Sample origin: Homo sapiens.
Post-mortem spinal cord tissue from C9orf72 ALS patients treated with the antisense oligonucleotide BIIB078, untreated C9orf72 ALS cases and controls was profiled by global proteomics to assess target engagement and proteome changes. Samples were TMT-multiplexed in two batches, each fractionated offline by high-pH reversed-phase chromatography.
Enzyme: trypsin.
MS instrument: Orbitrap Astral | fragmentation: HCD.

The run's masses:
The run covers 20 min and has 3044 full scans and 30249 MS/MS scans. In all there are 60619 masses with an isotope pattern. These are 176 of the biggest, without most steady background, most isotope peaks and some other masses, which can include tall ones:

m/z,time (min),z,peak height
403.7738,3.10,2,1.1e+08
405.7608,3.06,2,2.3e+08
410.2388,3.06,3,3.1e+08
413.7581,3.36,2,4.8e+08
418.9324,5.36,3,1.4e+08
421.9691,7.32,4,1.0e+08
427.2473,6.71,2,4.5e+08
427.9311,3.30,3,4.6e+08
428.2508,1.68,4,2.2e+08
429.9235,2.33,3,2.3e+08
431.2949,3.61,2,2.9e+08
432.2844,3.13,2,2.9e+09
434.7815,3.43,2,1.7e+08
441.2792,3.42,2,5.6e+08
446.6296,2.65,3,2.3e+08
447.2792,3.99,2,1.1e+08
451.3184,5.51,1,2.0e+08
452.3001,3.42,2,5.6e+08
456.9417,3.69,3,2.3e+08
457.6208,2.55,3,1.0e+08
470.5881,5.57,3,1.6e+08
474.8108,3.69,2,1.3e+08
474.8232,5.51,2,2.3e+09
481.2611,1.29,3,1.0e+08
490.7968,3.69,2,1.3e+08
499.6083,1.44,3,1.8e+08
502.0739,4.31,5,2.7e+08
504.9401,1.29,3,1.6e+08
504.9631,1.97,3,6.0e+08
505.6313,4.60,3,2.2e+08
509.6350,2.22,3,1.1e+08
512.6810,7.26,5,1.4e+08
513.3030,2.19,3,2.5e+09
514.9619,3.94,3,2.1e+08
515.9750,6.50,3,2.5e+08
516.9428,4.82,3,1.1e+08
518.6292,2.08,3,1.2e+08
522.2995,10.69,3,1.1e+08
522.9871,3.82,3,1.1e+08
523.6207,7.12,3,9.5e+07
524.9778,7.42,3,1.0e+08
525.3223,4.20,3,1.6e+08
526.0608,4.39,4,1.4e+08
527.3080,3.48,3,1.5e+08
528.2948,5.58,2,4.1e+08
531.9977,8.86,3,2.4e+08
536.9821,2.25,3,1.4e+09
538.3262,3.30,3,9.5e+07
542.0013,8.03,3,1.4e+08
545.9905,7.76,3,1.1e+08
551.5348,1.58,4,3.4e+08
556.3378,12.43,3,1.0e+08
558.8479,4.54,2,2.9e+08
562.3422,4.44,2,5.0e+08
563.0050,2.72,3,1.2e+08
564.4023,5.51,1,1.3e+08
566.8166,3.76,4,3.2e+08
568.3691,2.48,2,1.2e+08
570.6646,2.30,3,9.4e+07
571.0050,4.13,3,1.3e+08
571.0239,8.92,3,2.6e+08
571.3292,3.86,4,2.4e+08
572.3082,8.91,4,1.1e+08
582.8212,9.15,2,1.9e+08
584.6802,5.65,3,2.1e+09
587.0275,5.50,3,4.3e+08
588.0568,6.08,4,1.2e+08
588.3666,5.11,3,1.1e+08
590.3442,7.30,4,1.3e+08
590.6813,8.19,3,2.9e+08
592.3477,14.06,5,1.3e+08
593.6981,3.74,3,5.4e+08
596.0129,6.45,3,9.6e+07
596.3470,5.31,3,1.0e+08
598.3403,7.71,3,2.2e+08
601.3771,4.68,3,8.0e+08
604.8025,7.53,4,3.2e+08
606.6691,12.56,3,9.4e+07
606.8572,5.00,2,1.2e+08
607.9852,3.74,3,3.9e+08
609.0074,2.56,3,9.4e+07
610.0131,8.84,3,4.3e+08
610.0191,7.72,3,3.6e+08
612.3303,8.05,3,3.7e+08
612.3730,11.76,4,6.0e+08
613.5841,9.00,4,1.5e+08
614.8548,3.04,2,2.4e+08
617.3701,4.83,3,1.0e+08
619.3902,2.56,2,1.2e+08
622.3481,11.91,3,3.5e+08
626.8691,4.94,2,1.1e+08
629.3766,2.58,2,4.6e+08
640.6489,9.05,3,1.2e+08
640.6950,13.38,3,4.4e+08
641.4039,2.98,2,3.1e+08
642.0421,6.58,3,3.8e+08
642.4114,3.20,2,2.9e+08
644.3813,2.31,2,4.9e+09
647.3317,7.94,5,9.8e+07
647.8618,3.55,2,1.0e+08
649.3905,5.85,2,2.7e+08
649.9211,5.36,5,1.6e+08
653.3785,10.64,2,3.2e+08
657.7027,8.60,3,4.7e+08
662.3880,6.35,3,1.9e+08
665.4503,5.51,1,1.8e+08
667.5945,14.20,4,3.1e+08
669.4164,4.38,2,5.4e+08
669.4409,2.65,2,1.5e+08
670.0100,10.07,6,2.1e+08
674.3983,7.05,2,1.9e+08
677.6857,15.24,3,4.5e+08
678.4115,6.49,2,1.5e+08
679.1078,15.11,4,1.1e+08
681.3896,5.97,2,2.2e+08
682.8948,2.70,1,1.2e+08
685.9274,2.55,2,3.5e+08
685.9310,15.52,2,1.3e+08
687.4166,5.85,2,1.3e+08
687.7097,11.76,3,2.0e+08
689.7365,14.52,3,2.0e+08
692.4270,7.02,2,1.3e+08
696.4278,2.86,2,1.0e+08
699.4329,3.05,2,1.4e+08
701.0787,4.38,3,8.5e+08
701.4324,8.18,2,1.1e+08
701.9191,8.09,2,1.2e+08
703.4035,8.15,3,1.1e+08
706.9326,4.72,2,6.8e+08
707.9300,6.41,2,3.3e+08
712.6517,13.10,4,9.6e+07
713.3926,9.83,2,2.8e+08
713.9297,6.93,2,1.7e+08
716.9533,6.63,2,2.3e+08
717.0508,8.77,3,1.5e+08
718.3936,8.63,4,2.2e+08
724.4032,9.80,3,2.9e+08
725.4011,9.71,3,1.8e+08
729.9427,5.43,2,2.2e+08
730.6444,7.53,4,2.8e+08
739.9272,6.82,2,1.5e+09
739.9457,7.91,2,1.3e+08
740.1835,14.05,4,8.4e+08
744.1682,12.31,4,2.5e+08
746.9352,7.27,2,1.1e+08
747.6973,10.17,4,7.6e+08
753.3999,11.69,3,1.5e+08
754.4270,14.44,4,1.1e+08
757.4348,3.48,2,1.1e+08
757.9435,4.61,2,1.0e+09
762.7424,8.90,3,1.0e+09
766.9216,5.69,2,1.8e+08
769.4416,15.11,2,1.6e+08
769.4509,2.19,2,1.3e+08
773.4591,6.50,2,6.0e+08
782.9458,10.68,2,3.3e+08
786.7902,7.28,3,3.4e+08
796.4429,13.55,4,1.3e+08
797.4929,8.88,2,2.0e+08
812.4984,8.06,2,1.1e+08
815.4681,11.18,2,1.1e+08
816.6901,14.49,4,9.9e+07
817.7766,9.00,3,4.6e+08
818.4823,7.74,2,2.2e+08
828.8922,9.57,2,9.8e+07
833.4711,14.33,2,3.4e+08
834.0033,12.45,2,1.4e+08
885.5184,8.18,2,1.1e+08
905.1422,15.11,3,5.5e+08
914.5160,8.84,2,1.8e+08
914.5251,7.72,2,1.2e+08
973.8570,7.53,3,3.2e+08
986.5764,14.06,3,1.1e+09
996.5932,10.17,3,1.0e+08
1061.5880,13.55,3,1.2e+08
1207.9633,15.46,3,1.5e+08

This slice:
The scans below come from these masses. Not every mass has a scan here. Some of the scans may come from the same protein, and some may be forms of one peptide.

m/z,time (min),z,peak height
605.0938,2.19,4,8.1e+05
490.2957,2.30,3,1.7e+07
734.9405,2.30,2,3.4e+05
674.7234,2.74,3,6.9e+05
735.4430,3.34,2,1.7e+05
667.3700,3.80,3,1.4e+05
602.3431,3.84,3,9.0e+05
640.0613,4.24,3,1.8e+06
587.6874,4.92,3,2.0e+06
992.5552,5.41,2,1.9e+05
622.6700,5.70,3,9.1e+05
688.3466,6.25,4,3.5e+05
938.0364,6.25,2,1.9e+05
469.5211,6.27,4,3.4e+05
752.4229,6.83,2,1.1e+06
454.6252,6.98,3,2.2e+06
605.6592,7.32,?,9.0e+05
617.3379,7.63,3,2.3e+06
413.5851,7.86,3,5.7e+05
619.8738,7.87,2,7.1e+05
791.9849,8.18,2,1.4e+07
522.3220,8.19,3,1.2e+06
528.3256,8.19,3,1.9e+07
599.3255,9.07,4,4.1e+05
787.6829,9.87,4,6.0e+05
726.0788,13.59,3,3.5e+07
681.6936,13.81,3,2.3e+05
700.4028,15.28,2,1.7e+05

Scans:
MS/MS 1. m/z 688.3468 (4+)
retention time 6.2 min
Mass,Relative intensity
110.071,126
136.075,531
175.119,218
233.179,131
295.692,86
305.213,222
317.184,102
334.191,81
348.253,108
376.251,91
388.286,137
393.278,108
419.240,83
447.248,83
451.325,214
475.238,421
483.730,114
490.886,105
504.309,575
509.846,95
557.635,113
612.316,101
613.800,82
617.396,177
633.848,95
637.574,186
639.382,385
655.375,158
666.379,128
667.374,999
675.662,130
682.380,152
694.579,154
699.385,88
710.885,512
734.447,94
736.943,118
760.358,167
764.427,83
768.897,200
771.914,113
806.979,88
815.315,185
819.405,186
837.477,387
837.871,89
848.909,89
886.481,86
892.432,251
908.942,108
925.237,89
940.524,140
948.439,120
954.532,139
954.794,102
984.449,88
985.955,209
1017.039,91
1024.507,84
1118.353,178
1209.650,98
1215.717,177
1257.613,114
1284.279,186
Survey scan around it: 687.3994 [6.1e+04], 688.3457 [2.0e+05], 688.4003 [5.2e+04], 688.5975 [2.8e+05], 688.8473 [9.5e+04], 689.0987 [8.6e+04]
Suggested sequence: [+304.2071]-AQYLGMSC[+57.0215]DGPFK[+304.2071]PDHYR
Estimated confidence: almost certain, 99%
Competing matches: none
Protein: Adenosylhomocysteinase (AHCY, P23526)
Ion assignments:
mz,ion
110.07,immonium H
136.08,immonium Y
175.12,y1
305.21,tag ion
348.25,a1
376.25,b1
475.24,y3
504.31,b2
633.85,y7^2
639.38,a3
667.37,b3
682.38,y8^2
710.89,y9^2
734.45,internal-GPFK[+304.2071]
837.48,b5
948.44,y13-H2O^2
985.96,y14^2

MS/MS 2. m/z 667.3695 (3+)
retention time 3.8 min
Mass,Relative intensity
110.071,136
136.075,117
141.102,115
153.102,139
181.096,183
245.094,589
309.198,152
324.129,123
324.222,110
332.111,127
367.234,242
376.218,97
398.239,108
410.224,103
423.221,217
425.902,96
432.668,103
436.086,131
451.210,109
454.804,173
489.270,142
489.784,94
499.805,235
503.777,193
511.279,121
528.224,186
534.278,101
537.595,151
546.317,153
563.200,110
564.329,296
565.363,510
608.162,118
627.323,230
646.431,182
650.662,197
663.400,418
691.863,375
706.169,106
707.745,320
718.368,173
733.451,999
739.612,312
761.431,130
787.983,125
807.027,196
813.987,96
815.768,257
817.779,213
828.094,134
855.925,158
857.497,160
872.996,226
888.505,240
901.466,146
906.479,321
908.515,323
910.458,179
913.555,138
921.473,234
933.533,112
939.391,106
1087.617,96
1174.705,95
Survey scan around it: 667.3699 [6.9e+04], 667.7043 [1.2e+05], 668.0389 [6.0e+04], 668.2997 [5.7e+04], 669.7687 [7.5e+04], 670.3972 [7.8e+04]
Suggested sequence: [+304.2071]-SATVSSSVPM[+15.9949]PAGGK[+304.2071]
Estimated confidence: highly likely, 90%
Competing matches: none
Protein: Spermatogenesis-associated protein 20 (SPATA20, Q8TB22)
Ion assignments:
mz,ion
367.23,y5^2
489.27,y7^2
546.32,b3-H2O
564.33,b3
565.36,y3
663.40,b4
733.45,y5
906.48,b7-H2O

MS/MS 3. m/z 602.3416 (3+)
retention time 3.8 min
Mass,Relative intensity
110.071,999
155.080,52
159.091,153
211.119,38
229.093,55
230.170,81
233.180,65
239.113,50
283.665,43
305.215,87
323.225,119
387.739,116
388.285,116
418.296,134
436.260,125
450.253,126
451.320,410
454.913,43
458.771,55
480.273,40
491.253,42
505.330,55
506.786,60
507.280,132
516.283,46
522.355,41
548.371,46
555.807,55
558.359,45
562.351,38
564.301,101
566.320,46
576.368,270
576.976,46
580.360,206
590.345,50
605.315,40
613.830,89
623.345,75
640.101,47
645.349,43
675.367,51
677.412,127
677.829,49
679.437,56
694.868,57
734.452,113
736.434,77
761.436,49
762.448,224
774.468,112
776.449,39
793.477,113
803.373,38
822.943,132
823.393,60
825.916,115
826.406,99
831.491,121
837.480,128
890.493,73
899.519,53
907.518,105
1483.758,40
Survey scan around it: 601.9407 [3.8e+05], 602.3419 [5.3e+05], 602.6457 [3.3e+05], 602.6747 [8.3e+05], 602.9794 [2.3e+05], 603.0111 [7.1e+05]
Suggested sequence: [+304.2071]-GFGGITHGPPEK[+304.2071]
Estimated confidence: almost certain, 99%
Competing matches: none
Protein: Very long-chain specific acyl-CoA dehydrogenase, mitochondrial (ACADVL, P49748)
Ion assignments:
mz,ion
110.07,immonium H
155.08,internal-GP
211.12,internal-TH-CO
239.11,internal-TH
305.22,tag ion
387.74,y4^2
451.32,y1
507.28,b8-H2O^2
516.28,b8^2
555.81,b9-H2O^2
562.35,y2-H2O
566.32,b3
580.36,y2
623.35,b4
677.41,y3
736.43,b5
774.47,y4
831.49,y5
837.48,b6

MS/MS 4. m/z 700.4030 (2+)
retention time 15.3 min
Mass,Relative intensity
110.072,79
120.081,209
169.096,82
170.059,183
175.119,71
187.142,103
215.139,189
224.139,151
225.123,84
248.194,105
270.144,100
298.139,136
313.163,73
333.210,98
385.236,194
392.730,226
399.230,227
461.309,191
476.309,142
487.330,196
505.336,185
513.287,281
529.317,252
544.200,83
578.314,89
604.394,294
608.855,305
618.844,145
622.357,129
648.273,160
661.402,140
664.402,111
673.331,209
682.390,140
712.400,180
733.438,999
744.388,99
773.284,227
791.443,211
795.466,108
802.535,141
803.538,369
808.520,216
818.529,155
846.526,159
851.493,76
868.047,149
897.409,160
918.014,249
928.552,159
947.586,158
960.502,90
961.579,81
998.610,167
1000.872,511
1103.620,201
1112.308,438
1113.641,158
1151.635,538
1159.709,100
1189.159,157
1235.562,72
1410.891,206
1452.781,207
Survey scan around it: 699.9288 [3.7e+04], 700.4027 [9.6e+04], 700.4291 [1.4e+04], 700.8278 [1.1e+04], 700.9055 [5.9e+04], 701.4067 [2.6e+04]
Suggested sequence: [+304.2071]-LSVELTSSLF
Estimated confidence: highly likely, 95%
Competing matches: none
Protein: Catenin beta-1 (CTNNB1, P35222)
Ion assignments:
mz,ion
120.08,immonium F
505.34,b2
604.39,b3
733.44,b4
818.53,a5
846.53,b5
947.59,b6
1103.62,b8-H2O

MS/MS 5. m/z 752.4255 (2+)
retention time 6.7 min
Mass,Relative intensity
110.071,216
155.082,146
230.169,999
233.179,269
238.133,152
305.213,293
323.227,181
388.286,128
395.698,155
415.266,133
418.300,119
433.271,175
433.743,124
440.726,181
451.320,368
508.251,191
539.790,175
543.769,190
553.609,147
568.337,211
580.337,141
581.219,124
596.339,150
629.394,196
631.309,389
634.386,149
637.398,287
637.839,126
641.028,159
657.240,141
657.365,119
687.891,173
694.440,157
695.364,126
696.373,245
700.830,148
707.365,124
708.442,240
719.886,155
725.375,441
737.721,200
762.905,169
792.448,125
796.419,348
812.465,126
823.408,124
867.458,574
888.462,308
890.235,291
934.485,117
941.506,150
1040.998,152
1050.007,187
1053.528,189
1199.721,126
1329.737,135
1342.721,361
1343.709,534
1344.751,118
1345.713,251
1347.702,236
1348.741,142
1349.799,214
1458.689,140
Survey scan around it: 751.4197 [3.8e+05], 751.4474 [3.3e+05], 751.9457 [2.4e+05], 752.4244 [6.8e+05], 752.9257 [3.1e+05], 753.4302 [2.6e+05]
Suggested sequence: [+304.2071]-FGSEAAWK[+304.2071]
Estimated confidence: almost certain, 98%
Competing matches: none
Protein: Very long-chain specific acyl-CoA dehydrogenase, mitochondrial (ACADVL, P49748)
Ion assignments:
mz,ion
305.21,tag ion
451.32,y1
568.34,a3
596.34,b3
637.40,y2
707.37,b4-H2O
708.44,y3
725.38,b4
796.42,b5
867.46,b6
1053.53,b7

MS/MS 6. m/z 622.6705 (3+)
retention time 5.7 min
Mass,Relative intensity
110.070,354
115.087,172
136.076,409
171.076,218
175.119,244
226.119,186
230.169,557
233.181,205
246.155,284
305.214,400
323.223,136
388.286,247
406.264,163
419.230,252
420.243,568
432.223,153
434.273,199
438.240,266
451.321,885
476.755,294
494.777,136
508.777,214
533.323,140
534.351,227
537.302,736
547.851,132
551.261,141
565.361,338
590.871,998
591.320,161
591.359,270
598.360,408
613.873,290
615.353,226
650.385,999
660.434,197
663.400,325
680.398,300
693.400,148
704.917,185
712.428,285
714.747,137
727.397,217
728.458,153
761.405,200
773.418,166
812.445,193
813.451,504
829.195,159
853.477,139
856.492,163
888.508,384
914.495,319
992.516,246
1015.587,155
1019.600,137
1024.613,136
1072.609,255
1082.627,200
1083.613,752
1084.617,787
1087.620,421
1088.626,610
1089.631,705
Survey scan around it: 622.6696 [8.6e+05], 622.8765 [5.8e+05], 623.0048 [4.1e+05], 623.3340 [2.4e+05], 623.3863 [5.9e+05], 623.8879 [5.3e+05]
Suggested sequence: [+304.2071]-TMLYTPQEM[+15.9949]K[+304.2071]
Estimated confidence: almost certain, 99%
Competing matches: none
Protein: RuvB-like 1 (RUVBL1, Q9Y265)
Ion assignments:
mz,ion
136.08,immonium Y
305.21,tag ion
406.26,b1
419.23,y4-H2O^2
451.32,y1
476.76,y5^2
537.30,b2
598.36,y2
650.39,b3
663.40,y3-CH4SO
727.40,y3
813.45,b4
888.51,y5-CH4SO
914.50,b5

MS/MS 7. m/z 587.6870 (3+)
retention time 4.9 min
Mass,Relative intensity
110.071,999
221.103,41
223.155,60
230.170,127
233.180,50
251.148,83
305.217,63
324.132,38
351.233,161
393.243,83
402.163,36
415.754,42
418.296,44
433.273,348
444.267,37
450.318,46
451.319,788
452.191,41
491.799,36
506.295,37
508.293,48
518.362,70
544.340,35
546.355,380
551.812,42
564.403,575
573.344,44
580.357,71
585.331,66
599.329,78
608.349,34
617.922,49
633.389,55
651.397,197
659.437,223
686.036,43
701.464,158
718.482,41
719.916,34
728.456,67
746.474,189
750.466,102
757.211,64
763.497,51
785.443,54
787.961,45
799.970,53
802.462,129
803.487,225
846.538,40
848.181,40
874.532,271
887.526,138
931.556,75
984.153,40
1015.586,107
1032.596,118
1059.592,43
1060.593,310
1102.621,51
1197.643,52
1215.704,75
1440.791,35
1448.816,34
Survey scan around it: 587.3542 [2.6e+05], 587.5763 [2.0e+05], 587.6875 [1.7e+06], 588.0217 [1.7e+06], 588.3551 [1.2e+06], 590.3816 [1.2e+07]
Suggested sequence: [+304.2071]-LAGSLQHVAEK[+304.2071]
Estimated confidence: almost certain, 99%
Competing matches: none
Protein: C-type lectin domain family 1 member A (CLEC1A, Q8NC01)
Ion assignments:
mz,ion
110.07,immonium H
418.30,b1
444.27,y5^2
451.32,y1
506.30,b7^2
508.29,y6^2
518.36,a3
546.36,b3
580.36,y2
608.35,y8^2
633.39,b4
651.40,y3
718.48,a5
728.46,b5-H2O
746.47,b5
750.47,y4
846.54,a6
874.53,b6
887.53,y5
1015.59,y6
1215.70,y8

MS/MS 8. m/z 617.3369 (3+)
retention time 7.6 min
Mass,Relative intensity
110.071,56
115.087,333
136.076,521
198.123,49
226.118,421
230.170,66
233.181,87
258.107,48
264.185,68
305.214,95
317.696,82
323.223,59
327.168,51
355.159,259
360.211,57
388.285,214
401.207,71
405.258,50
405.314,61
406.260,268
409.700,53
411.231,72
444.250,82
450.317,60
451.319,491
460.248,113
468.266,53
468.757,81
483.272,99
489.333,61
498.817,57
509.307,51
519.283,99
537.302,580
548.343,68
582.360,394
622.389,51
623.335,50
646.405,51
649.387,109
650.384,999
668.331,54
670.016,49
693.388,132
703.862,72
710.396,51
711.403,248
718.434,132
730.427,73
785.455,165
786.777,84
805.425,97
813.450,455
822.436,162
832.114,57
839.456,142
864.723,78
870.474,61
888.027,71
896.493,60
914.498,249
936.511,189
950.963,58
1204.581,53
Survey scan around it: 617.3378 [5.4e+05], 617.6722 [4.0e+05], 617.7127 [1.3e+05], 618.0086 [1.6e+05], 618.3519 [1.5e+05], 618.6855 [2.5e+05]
Relative to scan 6, this peptide measures about 16.00 Da lighter. The peaks in common include that scan's b1, b2, b3, b4, b5 and y1. Moved by the same mass, divided by the ion's charge: that scan's y2 to 582.36, y3 to 711.40, y5^2 to 468.76.
Suggested sequence: [+304.2071]-TMLYTPQEMK[+304.2071]
Estimated confidence: almost certain, 99%
Competing matches: none
Protein: RuvB-like 1 (RUVBL1, Q9Y265)
Ion assignments:
mz,ion
136.08,immonium Y
198.12,internal-PQ-CO
226.12,internal-PQ
258.11,internal-QE
305.21,tag ion
327.17,internal-TPQ
355.16,internal-PQE
406.26,b1
411.23,y4-H2O^2
451.32,y1
460.25,y5-NH3^2
468.76,y5^2
509.31,a2
519.28,y6^2
537.30,b2
582.36,y2
622.39,a3
650.38,b3
693.39,y3-H2O
711.40,y3
785.46,a4
813.45,b4
822.44,y4-NH3
839.46,y4
896.49,b5-H2O
914.50,b5
936.51,y5

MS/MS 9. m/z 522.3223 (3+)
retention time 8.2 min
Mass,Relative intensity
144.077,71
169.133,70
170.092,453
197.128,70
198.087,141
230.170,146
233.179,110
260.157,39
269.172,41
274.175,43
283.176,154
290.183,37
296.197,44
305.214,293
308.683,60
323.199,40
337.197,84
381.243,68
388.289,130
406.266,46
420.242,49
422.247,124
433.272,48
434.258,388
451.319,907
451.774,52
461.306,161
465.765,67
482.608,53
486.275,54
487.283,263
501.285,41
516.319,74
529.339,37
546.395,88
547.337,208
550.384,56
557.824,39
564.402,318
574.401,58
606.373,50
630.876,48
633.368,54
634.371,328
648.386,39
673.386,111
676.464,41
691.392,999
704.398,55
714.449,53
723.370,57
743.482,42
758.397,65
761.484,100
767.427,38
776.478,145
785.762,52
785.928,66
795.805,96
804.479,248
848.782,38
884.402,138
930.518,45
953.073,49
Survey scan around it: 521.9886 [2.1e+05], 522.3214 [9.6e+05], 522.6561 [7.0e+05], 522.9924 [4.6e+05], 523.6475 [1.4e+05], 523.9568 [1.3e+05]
Suggested sequence: unassigned

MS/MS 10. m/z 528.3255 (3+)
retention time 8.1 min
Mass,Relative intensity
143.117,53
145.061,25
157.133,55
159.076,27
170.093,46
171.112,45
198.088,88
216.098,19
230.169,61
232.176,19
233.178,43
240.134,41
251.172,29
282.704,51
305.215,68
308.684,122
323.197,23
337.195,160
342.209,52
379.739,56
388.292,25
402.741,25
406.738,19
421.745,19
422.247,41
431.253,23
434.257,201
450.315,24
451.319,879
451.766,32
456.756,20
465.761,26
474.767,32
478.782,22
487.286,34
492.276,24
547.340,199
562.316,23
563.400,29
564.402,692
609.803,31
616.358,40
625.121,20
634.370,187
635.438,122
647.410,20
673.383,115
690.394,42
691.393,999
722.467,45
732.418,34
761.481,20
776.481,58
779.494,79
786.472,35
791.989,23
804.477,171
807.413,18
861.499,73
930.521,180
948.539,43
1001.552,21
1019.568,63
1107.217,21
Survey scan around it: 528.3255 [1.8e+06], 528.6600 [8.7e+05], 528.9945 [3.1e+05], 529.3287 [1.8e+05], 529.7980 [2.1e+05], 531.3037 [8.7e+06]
Suggested sequence: [+304.2071]-ELSGLGSALK[+304.2071]
Estimated confidence: almost certain, 99%
Competing matches: none
Protein: Very long-chain specific acyl-CoA dehydrogenase, mitochondrial (ACADVL, P49748)
Ion assignments:
mz,ion
143.12,internal-GL-CO
145.06,internal-SG
159.08,internal-SA
171.11,internal-GL
198.09,internal-GSA-H2O
216.10,internal-GSA
282.70,y2^2
305.22,tag ion
434.26,b1
451.32,y1
547.34,b2
564.40,y2
616.36,b3-H2O
634.37,b3
635.44,y3
673.38,b4-H2O
691.39,b4
722.47,y4
761.48,y5-H2O
776.48,a5
779.49,y5
786.47,b5-H2O
791.99,p^2
804.48,b5
861.50,b6
930.52,b7-H2O
1001.55,b8-H2O
1019.57,b8

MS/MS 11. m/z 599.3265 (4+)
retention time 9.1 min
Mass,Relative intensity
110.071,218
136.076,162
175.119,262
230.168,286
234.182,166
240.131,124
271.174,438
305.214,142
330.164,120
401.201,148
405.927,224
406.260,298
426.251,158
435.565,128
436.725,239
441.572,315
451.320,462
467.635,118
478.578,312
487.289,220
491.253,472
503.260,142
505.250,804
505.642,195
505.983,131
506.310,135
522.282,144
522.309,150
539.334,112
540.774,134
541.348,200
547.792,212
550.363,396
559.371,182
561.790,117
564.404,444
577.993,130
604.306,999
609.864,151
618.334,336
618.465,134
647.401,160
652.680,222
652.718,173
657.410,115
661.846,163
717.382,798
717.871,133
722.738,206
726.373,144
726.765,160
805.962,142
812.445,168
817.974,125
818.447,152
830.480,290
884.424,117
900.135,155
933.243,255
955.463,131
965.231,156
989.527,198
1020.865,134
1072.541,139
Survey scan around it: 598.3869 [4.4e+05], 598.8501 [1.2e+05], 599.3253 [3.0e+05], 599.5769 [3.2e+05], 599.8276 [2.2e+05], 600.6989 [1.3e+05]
Suggested sequence: [+304.2071]-C[+57.0215]QHAAHIISELILTAQER
Estimated confidence: almost certain, 99%
Competing matches: none
Protein: Far upstream element-binding protein 3 (FUBP3, Q96I24)
Ion assignments:
mz,ion
110.07,immonium H
175.12,y1
305.21,tag ion
330.16,internal-ISE
401.20,b4^2
436.73,b5^2
441.57,b9^3
503.26,y4
505.25,b6^2
522.28,b11^3
561.79,b7^2
604.31,y5
618.33,b8^2
661.85,b9^2
717.38,y6
717.87,b10-NH3^2
726.37,b10^2
830.48,y7

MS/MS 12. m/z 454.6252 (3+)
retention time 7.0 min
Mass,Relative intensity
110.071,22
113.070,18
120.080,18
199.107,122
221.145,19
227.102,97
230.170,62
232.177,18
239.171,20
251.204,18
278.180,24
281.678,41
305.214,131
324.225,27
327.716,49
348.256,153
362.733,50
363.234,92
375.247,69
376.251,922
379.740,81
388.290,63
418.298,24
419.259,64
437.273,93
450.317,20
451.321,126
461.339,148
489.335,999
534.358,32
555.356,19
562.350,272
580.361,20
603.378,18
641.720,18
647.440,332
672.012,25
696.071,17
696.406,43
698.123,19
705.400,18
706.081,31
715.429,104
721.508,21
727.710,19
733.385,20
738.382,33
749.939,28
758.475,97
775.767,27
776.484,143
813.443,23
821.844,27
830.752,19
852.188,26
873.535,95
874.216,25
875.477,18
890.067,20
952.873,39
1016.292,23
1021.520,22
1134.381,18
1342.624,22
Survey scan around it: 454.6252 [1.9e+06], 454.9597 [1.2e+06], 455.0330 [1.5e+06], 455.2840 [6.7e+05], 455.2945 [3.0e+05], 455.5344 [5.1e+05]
Suggested sequence: [+304.2071]-AIPELT[-18.0106]K[+304.2071]
Estimated confidence: more likely than not, 70%
Competing matches: [+304.2071]-ALPELT[-18.0106]K[+304.2071] (less likely, 20%)
These differ only by I and L, which have the same mass.
Protein: Catenin beta-1 (CTNNB1, P35222) (or a close relative)
Ion assignments for the first candidate:
mz,ion
199.11,internal-PE-CO
227.10,internal-PE
305.21,tag ion
324.23,y3^2
348.26,a1
376.25,b1
379.74,y4-H2O^2
437.27,y5^2
451.32,y1
461.34,a2
489.34,b2
534.36,y2
647.44,y3
715.43,b4
758.48,y4-H2O
776.48,y4
873.54,y5

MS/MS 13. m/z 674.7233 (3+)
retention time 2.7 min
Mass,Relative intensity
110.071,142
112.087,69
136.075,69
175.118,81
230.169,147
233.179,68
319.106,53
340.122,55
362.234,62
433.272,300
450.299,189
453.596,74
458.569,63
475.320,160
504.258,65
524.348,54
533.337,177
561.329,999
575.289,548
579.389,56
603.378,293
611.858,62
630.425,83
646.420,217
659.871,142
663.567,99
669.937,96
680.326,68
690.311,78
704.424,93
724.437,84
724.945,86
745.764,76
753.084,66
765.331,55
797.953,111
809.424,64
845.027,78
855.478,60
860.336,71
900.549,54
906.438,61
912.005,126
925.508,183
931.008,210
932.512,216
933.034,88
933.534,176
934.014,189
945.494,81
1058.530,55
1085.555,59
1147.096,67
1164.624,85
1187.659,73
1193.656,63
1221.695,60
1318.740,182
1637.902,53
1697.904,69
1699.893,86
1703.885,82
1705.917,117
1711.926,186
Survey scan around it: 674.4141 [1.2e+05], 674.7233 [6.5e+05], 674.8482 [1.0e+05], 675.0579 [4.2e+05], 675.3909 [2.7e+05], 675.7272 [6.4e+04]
Suggested sequence: [+304.2071]-GLQTPVK[+304.2071]DAGGGTGR
Estimated confidence: almost certain, 99%
Competing matches: none
Protein: Synemin (SYNM, O15061)
Ion assignments:
mz,ion
112.09,immonium R-NH3
175.12,y1
362.23,b1
475.32,b2
504.26,y6
575.29,y7
603.38,b3
659.87,y11^2
690.31,y8
704.42,b4
724.44,b8^2
724.95,b8^2 iso1
900.55,b6
1221.70,y10
1318.74,y11

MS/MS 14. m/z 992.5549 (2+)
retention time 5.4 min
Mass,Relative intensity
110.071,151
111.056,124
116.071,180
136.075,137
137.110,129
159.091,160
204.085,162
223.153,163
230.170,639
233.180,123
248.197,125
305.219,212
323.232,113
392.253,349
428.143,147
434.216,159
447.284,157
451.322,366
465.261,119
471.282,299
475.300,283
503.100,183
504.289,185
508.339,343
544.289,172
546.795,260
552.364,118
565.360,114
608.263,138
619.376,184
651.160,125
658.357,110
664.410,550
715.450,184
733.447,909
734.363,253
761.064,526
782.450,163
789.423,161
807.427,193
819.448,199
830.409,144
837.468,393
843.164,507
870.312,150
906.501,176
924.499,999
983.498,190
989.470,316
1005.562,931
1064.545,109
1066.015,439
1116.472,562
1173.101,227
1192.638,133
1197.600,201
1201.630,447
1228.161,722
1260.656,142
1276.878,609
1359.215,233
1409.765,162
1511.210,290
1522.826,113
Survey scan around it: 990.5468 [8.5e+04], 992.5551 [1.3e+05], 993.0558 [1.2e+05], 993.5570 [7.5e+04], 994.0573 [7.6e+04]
Suggested sequence: [+304.2071]-SATVSSSVPMPAGGK[+304.2071]
Estimated confidence: almost certain, 99%
Competing matches: none
Protein: Spermatogenesis-associated protein 20 (SPATA20, Q8TB22)
Ion assignments:
mz,ion
392.25,b1
451.32,y1
508.34,y2
565.36,y3
619.38,y4-NH3
733.45,y5
819.45,b6-H2O
837.47,b6
906.50,b7-H2O
924.50,b7
1005.56,b8-H2O

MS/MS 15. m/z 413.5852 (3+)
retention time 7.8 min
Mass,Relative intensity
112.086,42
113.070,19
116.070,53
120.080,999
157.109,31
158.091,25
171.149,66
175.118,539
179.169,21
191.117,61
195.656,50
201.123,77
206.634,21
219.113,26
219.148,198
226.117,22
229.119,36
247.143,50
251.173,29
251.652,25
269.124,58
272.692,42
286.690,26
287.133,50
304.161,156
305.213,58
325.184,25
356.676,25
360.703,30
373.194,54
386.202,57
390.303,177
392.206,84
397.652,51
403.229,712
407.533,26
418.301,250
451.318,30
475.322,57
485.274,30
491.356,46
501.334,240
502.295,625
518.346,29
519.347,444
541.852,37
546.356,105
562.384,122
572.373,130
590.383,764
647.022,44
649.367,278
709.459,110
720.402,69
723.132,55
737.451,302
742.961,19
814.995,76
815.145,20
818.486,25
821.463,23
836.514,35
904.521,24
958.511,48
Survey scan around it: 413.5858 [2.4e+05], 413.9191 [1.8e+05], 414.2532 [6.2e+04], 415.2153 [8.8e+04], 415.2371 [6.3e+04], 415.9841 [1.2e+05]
Suggested sequence: [+304.2071]-ITAFVVER
Estimated confidence: almost certain, 99%
Competing matches: none
Protein: Very long-chain specific acyl-CoA dehydrogenase, mitochondrial (ACADVL, P49748)
Ion assignments:
mz,ion
112.09,immonium R-NH3
120.08,immonium F
157.11,y1-H2O
158.09,y1-NH3
175.12,y1
191.12,internal-AF-CO
201.12,internal-VE-CO
219.11,internal-AF
219.15,internal-FV-CO
229.12,internal-VE
247.14,internal-FV
251.65,y4^2
287.13,y2-NH3
304.16,y2
305.21,tag ion
325.18,y5^2
360.70,y6^2
386.20,y3-NH3
390.30,a1
403.23,y3
418.30,b1
485.27,y4-NH3
491.36,a2
501.33,b2-H2O
502.30,y4
519.35,b2
562.38,a3
572.37,b3-H2O
590.38,b3
649.37,y5
709.46,a4
720.40,y6
737.45,b4
836.51,b5

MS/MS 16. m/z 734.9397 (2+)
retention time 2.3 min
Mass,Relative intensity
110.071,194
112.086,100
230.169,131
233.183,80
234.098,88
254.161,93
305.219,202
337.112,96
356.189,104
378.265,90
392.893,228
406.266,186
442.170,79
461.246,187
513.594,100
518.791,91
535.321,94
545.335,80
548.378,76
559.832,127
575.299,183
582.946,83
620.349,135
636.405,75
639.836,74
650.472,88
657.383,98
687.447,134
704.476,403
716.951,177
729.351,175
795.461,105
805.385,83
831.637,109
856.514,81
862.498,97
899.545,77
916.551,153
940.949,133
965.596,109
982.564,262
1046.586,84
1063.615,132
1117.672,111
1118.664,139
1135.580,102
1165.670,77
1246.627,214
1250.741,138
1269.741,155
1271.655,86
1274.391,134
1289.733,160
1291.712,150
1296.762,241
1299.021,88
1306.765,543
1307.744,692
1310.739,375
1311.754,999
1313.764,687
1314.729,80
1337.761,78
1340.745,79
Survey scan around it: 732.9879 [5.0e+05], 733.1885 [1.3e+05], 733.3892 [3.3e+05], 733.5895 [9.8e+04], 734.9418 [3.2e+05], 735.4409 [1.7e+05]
Suggested sequence: [+304.2071]-TFPDRPK[+304.2071]
Estimated confidence: highly likely, 90%
Competing matches: none
Protein: Synemin (SYNM, O15061)
Ion assignments:
mz,ion
112.09,immonium R-NH3
378.27,a1
406.27,b1
535.32,b2-H2O
548.38,y2
687.45,y3-NH3
704.48,y3
899.55,y5-NH3
916.55,y5
1046.59,y6-NH3
1063.62,y6

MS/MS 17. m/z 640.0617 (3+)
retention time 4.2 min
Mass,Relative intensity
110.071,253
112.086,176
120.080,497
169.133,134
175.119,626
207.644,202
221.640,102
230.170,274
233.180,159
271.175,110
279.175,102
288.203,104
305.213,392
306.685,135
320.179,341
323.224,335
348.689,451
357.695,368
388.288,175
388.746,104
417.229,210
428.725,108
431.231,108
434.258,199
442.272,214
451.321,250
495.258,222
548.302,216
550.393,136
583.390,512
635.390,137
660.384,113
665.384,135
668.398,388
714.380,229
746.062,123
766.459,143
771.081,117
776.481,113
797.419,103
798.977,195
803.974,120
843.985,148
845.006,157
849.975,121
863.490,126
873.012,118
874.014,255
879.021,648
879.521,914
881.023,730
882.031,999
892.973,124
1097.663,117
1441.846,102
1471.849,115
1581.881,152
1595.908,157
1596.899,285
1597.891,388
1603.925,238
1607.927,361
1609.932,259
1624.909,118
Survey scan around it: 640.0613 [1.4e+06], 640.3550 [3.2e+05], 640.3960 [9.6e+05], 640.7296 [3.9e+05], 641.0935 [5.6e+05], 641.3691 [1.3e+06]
Suggested sequence: [+304.2071]-ENINQK[+304.2071]PVVLR
Estimated confidence: highly likely, 90%
Competing matches: none
Protein: DnaJ homolog subfamily C member 13 (DNAJC13, O75165)
Ion assignments:
mz,ion
112.09,immonium R-NH3
175.12,y1
271.18,y2-NH3
288.20,y2
305.21,tag ion
434.26,b1
548.30,b2
583.39,y5
668.40,b6^2
766.46,b8^2

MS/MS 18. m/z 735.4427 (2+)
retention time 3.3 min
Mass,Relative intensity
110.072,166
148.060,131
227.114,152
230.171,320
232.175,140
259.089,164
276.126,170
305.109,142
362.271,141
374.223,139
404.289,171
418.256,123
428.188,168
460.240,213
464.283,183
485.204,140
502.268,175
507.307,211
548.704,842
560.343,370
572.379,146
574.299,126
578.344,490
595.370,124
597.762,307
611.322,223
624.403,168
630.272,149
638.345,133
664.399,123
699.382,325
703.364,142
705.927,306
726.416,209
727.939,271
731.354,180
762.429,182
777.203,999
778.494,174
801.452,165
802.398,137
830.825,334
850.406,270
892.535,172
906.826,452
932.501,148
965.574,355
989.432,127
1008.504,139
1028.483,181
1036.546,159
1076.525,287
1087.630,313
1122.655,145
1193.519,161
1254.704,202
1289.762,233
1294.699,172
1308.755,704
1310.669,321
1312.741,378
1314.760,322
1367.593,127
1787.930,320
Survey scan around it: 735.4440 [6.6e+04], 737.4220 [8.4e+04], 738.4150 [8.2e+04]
Suggested sequence: [+304.2071]-TTAPSLSGK[+304.2071]
Estimated confidence: about even, 45%
Competing matches: something unlisted (about even, 55%)
Protein: Catenin beta-1 (CTNNB1, P35222), if the peptide is right
Ion assignments:
mz,ion
507.31,b2
578.34,b3
595.37,y3
762.43,b5
892.54,y6

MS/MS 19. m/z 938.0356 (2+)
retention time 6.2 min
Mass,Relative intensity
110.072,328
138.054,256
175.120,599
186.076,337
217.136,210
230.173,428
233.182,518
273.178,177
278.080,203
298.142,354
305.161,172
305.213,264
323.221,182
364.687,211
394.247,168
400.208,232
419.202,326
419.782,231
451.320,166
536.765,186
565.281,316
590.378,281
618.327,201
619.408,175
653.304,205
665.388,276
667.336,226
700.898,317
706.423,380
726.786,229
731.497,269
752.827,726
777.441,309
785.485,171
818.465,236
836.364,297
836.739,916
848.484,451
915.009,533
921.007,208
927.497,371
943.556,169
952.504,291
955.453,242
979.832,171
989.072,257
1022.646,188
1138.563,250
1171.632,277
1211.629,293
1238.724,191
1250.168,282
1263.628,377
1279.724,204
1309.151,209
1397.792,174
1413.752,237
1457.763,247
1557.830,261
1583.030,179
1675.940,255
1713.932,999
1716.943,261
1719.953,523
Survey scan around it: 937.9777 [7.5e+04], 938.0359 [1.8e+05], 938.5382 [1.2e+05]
Suggested sequence: [+304.2071]-K[+304.2071]TEVLMENFR
Estimated confidence: highly likely, 90%
Competing matches: none
Protein: RuvB-like 1 (RUVBL1, Q9Y265)
Ion assignments:
mz,ion
175.12,y1
305.16,y2-NH3
419.20,y3-NH3
565.28,y4
590.38,b5^2
777.44,b8^2
1138.56,y9

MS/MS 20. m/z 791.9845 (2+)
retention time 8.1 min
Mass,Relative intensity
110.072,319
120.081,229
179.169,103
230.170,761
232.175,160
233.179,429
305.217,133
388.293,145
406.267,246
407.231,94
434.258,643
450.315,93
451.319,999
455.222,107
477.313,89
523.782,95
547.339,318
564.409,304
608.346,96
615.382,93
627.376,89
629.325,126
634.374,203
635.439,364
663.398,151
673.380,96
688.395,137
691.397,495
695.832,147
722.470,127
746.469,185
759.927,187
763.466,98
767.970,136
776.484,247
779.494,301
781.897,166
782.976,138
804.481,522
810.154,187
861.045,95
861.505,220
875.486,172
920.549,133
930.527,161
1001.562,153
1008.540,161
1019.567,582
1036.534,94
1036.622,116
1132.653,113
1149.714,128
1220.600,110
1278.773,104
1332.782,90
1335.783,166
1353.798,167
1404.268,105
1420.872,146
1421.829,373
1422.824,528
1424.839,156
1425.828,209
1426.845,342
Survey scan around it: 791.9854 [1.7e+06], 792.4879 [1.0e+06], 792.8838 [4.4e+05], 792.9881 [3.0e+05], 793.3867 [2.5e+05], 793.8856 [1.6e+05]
Same neutral mass as scan 10, in a different charge state and at about the same time. The peaks in common include that scan's b5, b6, b8, y1, y2, y3, y4 and y5.
Suggested sequence: [+304.2071]-ELSGLGSALK[+304.2071]
Estimated confidence: almost certain, 99%
Competing matches: none
Protein: Very long-chain specific acyl-CoA dehydrogenase, mitochondrial (ACADVL, P49748)
Ion assignments:
mz,ion
305.22,tag ion
406.27,a1
434.26,b1
451.32,y1
547.34,b2
564.41,y2
634.37,b3
635.44,y3
663.40,a4
673.38,b4-H2O
691.40,b4
722.47,y4
776.48,a5
779.49,y5
782.98,p-H2O^2
804.48,b5
861.51,b6
930.53,b7-H2O
1001.56,b8-H2O
1019.57,b8
1036.62,y8
1132.65,b9
1149.71,y9

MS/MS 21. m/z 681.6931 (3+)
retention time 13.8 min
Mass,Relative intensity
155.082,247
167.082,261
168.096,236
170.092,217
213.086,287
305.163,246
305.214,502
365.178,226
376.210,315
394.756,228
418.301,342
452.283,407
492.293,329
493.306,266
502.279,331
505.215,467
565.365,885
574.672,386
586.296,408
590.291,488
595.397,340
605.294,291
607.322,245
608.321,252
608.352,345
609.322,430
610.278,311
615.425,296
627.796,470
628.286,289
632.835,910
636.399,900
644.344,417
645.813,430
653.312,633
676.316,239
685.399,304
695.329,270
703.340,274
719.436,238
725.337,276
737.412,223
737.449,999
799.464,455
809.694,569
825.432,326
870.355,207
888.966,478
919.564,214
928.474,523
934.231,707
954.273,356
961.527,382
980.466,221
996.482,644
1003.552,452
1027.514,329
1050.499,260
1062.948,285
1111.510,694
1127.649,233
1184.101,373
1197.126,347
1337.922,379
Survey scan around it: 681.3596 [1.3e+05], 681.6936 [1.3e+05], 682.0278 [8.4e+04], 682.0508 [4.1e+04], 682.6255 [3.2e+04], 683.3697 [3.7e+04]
Suggested sequence: [+304.2071]-FLATPPN[+0.9840]GNFADAVFR via the M+1 peak
Estimated confidence: highly likely, 90%
Competing matches: none
Protein: DnaJ homolog subfamily C member 13 (DNAJC13, O75165)
Ion assignments:
mz,ion
305.16,y2-NH3
305.21,tag ion
452.28,b1
492.29,y4
565.37,b2
590.29,y5-NH3
607.32,y5
608.32,y5 iso1
636.40,b3
653.31,y12^2
695.33,y13-NH3^2
719.44,b4-H2O
737.45,b4
825.43,y7
996.48,y9
1111.51,y10

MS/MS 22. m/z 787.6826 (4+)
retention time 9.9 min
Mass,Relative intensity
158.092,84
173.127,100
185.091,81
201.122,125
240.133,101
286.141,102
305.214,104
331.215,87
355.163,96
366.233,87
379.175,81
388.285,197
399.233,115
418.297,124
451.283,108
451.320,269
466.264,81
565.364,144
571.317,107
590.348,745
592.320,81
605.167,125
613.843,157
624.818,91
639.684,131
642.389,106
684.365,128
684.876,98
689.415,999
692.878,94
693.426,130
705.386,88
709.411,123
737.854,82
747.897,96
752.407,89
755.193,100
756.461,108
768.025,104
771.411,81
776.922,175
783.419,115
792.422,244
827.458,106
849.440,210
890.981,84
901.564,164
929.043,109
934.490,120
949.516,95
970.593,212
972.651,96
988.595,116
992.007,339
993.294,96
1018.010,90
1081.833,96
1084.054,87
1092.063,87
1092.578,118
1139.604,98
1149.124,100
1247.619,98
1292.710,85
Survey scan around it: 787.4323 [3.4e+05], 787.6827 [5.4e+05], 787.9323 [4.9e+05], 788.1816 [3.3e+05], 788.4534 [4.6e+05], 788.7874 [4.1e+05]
Suggested sequence: [+304.2071]-IGDVVLSIDGINAQGM[+15.9949]THLEAQNK[+304.2071]
Estimated confidence: highly likely, 90%
Competing matches: none
Protein: PDZ and LIM domain protein 5 (PDLIM5, Q96HC4)
Ion assignments:
mz,ion
286.14,internal-IDG
305.21,tag ion
418.30,b1
451.32,y1
565.36,y2
590.35,b3
613.84,y8-H2O^2
689.42,b4
693.43,y3
783.42,p-NH3^4
901.56,b6
970.59,b7-H2O
988.60,b7

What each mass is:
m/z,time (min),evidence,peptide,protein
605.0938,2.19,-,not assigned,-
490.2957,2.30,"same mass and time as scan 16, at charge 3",[+304.2071]-TFPDRPK[+304.2071],SYNM
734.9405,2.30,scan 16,[+304.2071]-TFPDRPK[+304.2071],SYNM
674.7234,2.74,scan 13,[+304.2071]-GLQTPVK[+304.2071]DAGGGTGR,SYNM
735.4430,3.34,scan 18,[+304.2071]-TTAPSLSGK[+304.2071] (only a guess),"CTNNB1, if the peptide is right"
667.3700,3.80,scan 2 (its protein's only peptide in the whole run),[+304.2071]-SATVSSSVPM[+15.9949]PAGGK[+304.2071],SPATA20 (rests on one peptide)
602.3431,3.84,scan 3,[+304.2071]-GFGGITHGPPEK[+304.2071],ACADVL
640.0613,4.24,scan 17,[+304.2071]-ENINQK[+304.2071]PVVLR,DNAJC13
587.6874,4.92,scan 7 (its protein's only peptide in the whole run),[+304.2071]-LAGSLQHVAEK[+304.2071],CLEC1A (rests on one peptide)
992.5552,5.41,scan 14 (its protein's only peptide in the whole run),[+304.2071]-SATVSSSVPMPAGGK[+304.2071],SPATA20 (rests on one peptide)
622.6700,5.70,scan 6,[+304.2071]-TMLYTPQEM[+15.9949]K[+304.2071],RUVBL1
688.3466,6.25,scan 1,[+304.2071]-AQYLGMSC[+57.0215]DGPFK[+304.2071]PDHYR,AHCY
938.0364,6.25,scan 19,[+304.2071]-K[+304.2071]TEVLMENFR,RUVBL1
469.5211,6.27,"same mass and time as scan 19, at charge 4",[+304.2071]-K[+304.2071]TEVLMENFR,RUVBL1
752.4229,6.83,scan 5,[+304.2071]-FGSEAAWK[+304.2071],ACADVL
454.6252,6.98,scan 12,[+304.2071]-AIPELT[-18.0106]K[+304.2071] (I or L uncertain),CTNNB1 (or a close relative)
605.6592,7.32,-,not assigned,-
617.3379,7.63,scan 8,[+304.2071]-TMLYTPQEMK[+304.2071],RUVBL1
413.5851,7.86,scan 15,[+304.2071]-ITAFVVER,ACADVL
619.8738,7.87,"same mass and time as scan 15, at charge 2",[+304.2071]-ITAFVVER,ACADVL
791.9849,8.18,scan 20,[+304.2071]-ELSGLGSALK[+304.2071],ACADVL
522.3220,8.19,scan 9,not assigned,-
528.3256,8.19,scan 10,[+304.2071]-ELSGLGSALK[+304.2071],ACADVL
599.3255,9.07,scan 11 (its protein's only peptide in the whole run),[+304.2071]-C[+57.0215]QHAAHIISELILTAQER,FUBP3 (rests on one peptide)
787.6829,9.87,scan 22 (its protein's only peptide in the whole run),[+304.2071]-IGDVVLSIDGINAQGM[+15.9949]THLEAQNK[+304.2071],PDLIM5 (rests on one peptide)
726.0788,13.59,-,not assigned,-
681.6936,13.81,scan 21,[+304.2071]-FLATPPN[+0.9840]GNFADAVFR via the M+1 peak,DNAJC13
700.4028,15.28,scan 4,[+304.2071]-LSVELTSSLF,CTNNB1

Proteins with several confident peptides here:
- Scans 3, 5, 10, 15 and 20: 4 peptides of Very long-chain specific acyl-CoA dehydrogenase, mitochondrial (ACADVL, P49748). These scans cover residues 279-298, 421-428 and 483-492 of its 655 residues.
- Scans 4 and 12: 2 peptides of Catenin beta-1 (CTNNB1, P35222). These scans cover residues 152-158 and 674-683 of its 781 residues. 1 of the peptides could also come from a close relative. Scan 18 may belong here too.
- Scans 6, 8 and 19: 2 peptides of RuvB-like 1 (RUVBL1, Q9Y265). These scans cover residues 108-117 and 363-372 of its 456 residues.
- Scans 13 and 16: 2 peptides of Synemin (SYNM, O15061). These scans cover residues 444-450 and 595-609 of its 1565 residues.
- Scans 17 and 21: 2 peptides of DnaJ homolog subfamily C member 13 (DNAJC13, O75165). These scans cover residues 361-376 and 736-746 of its 2243 residues.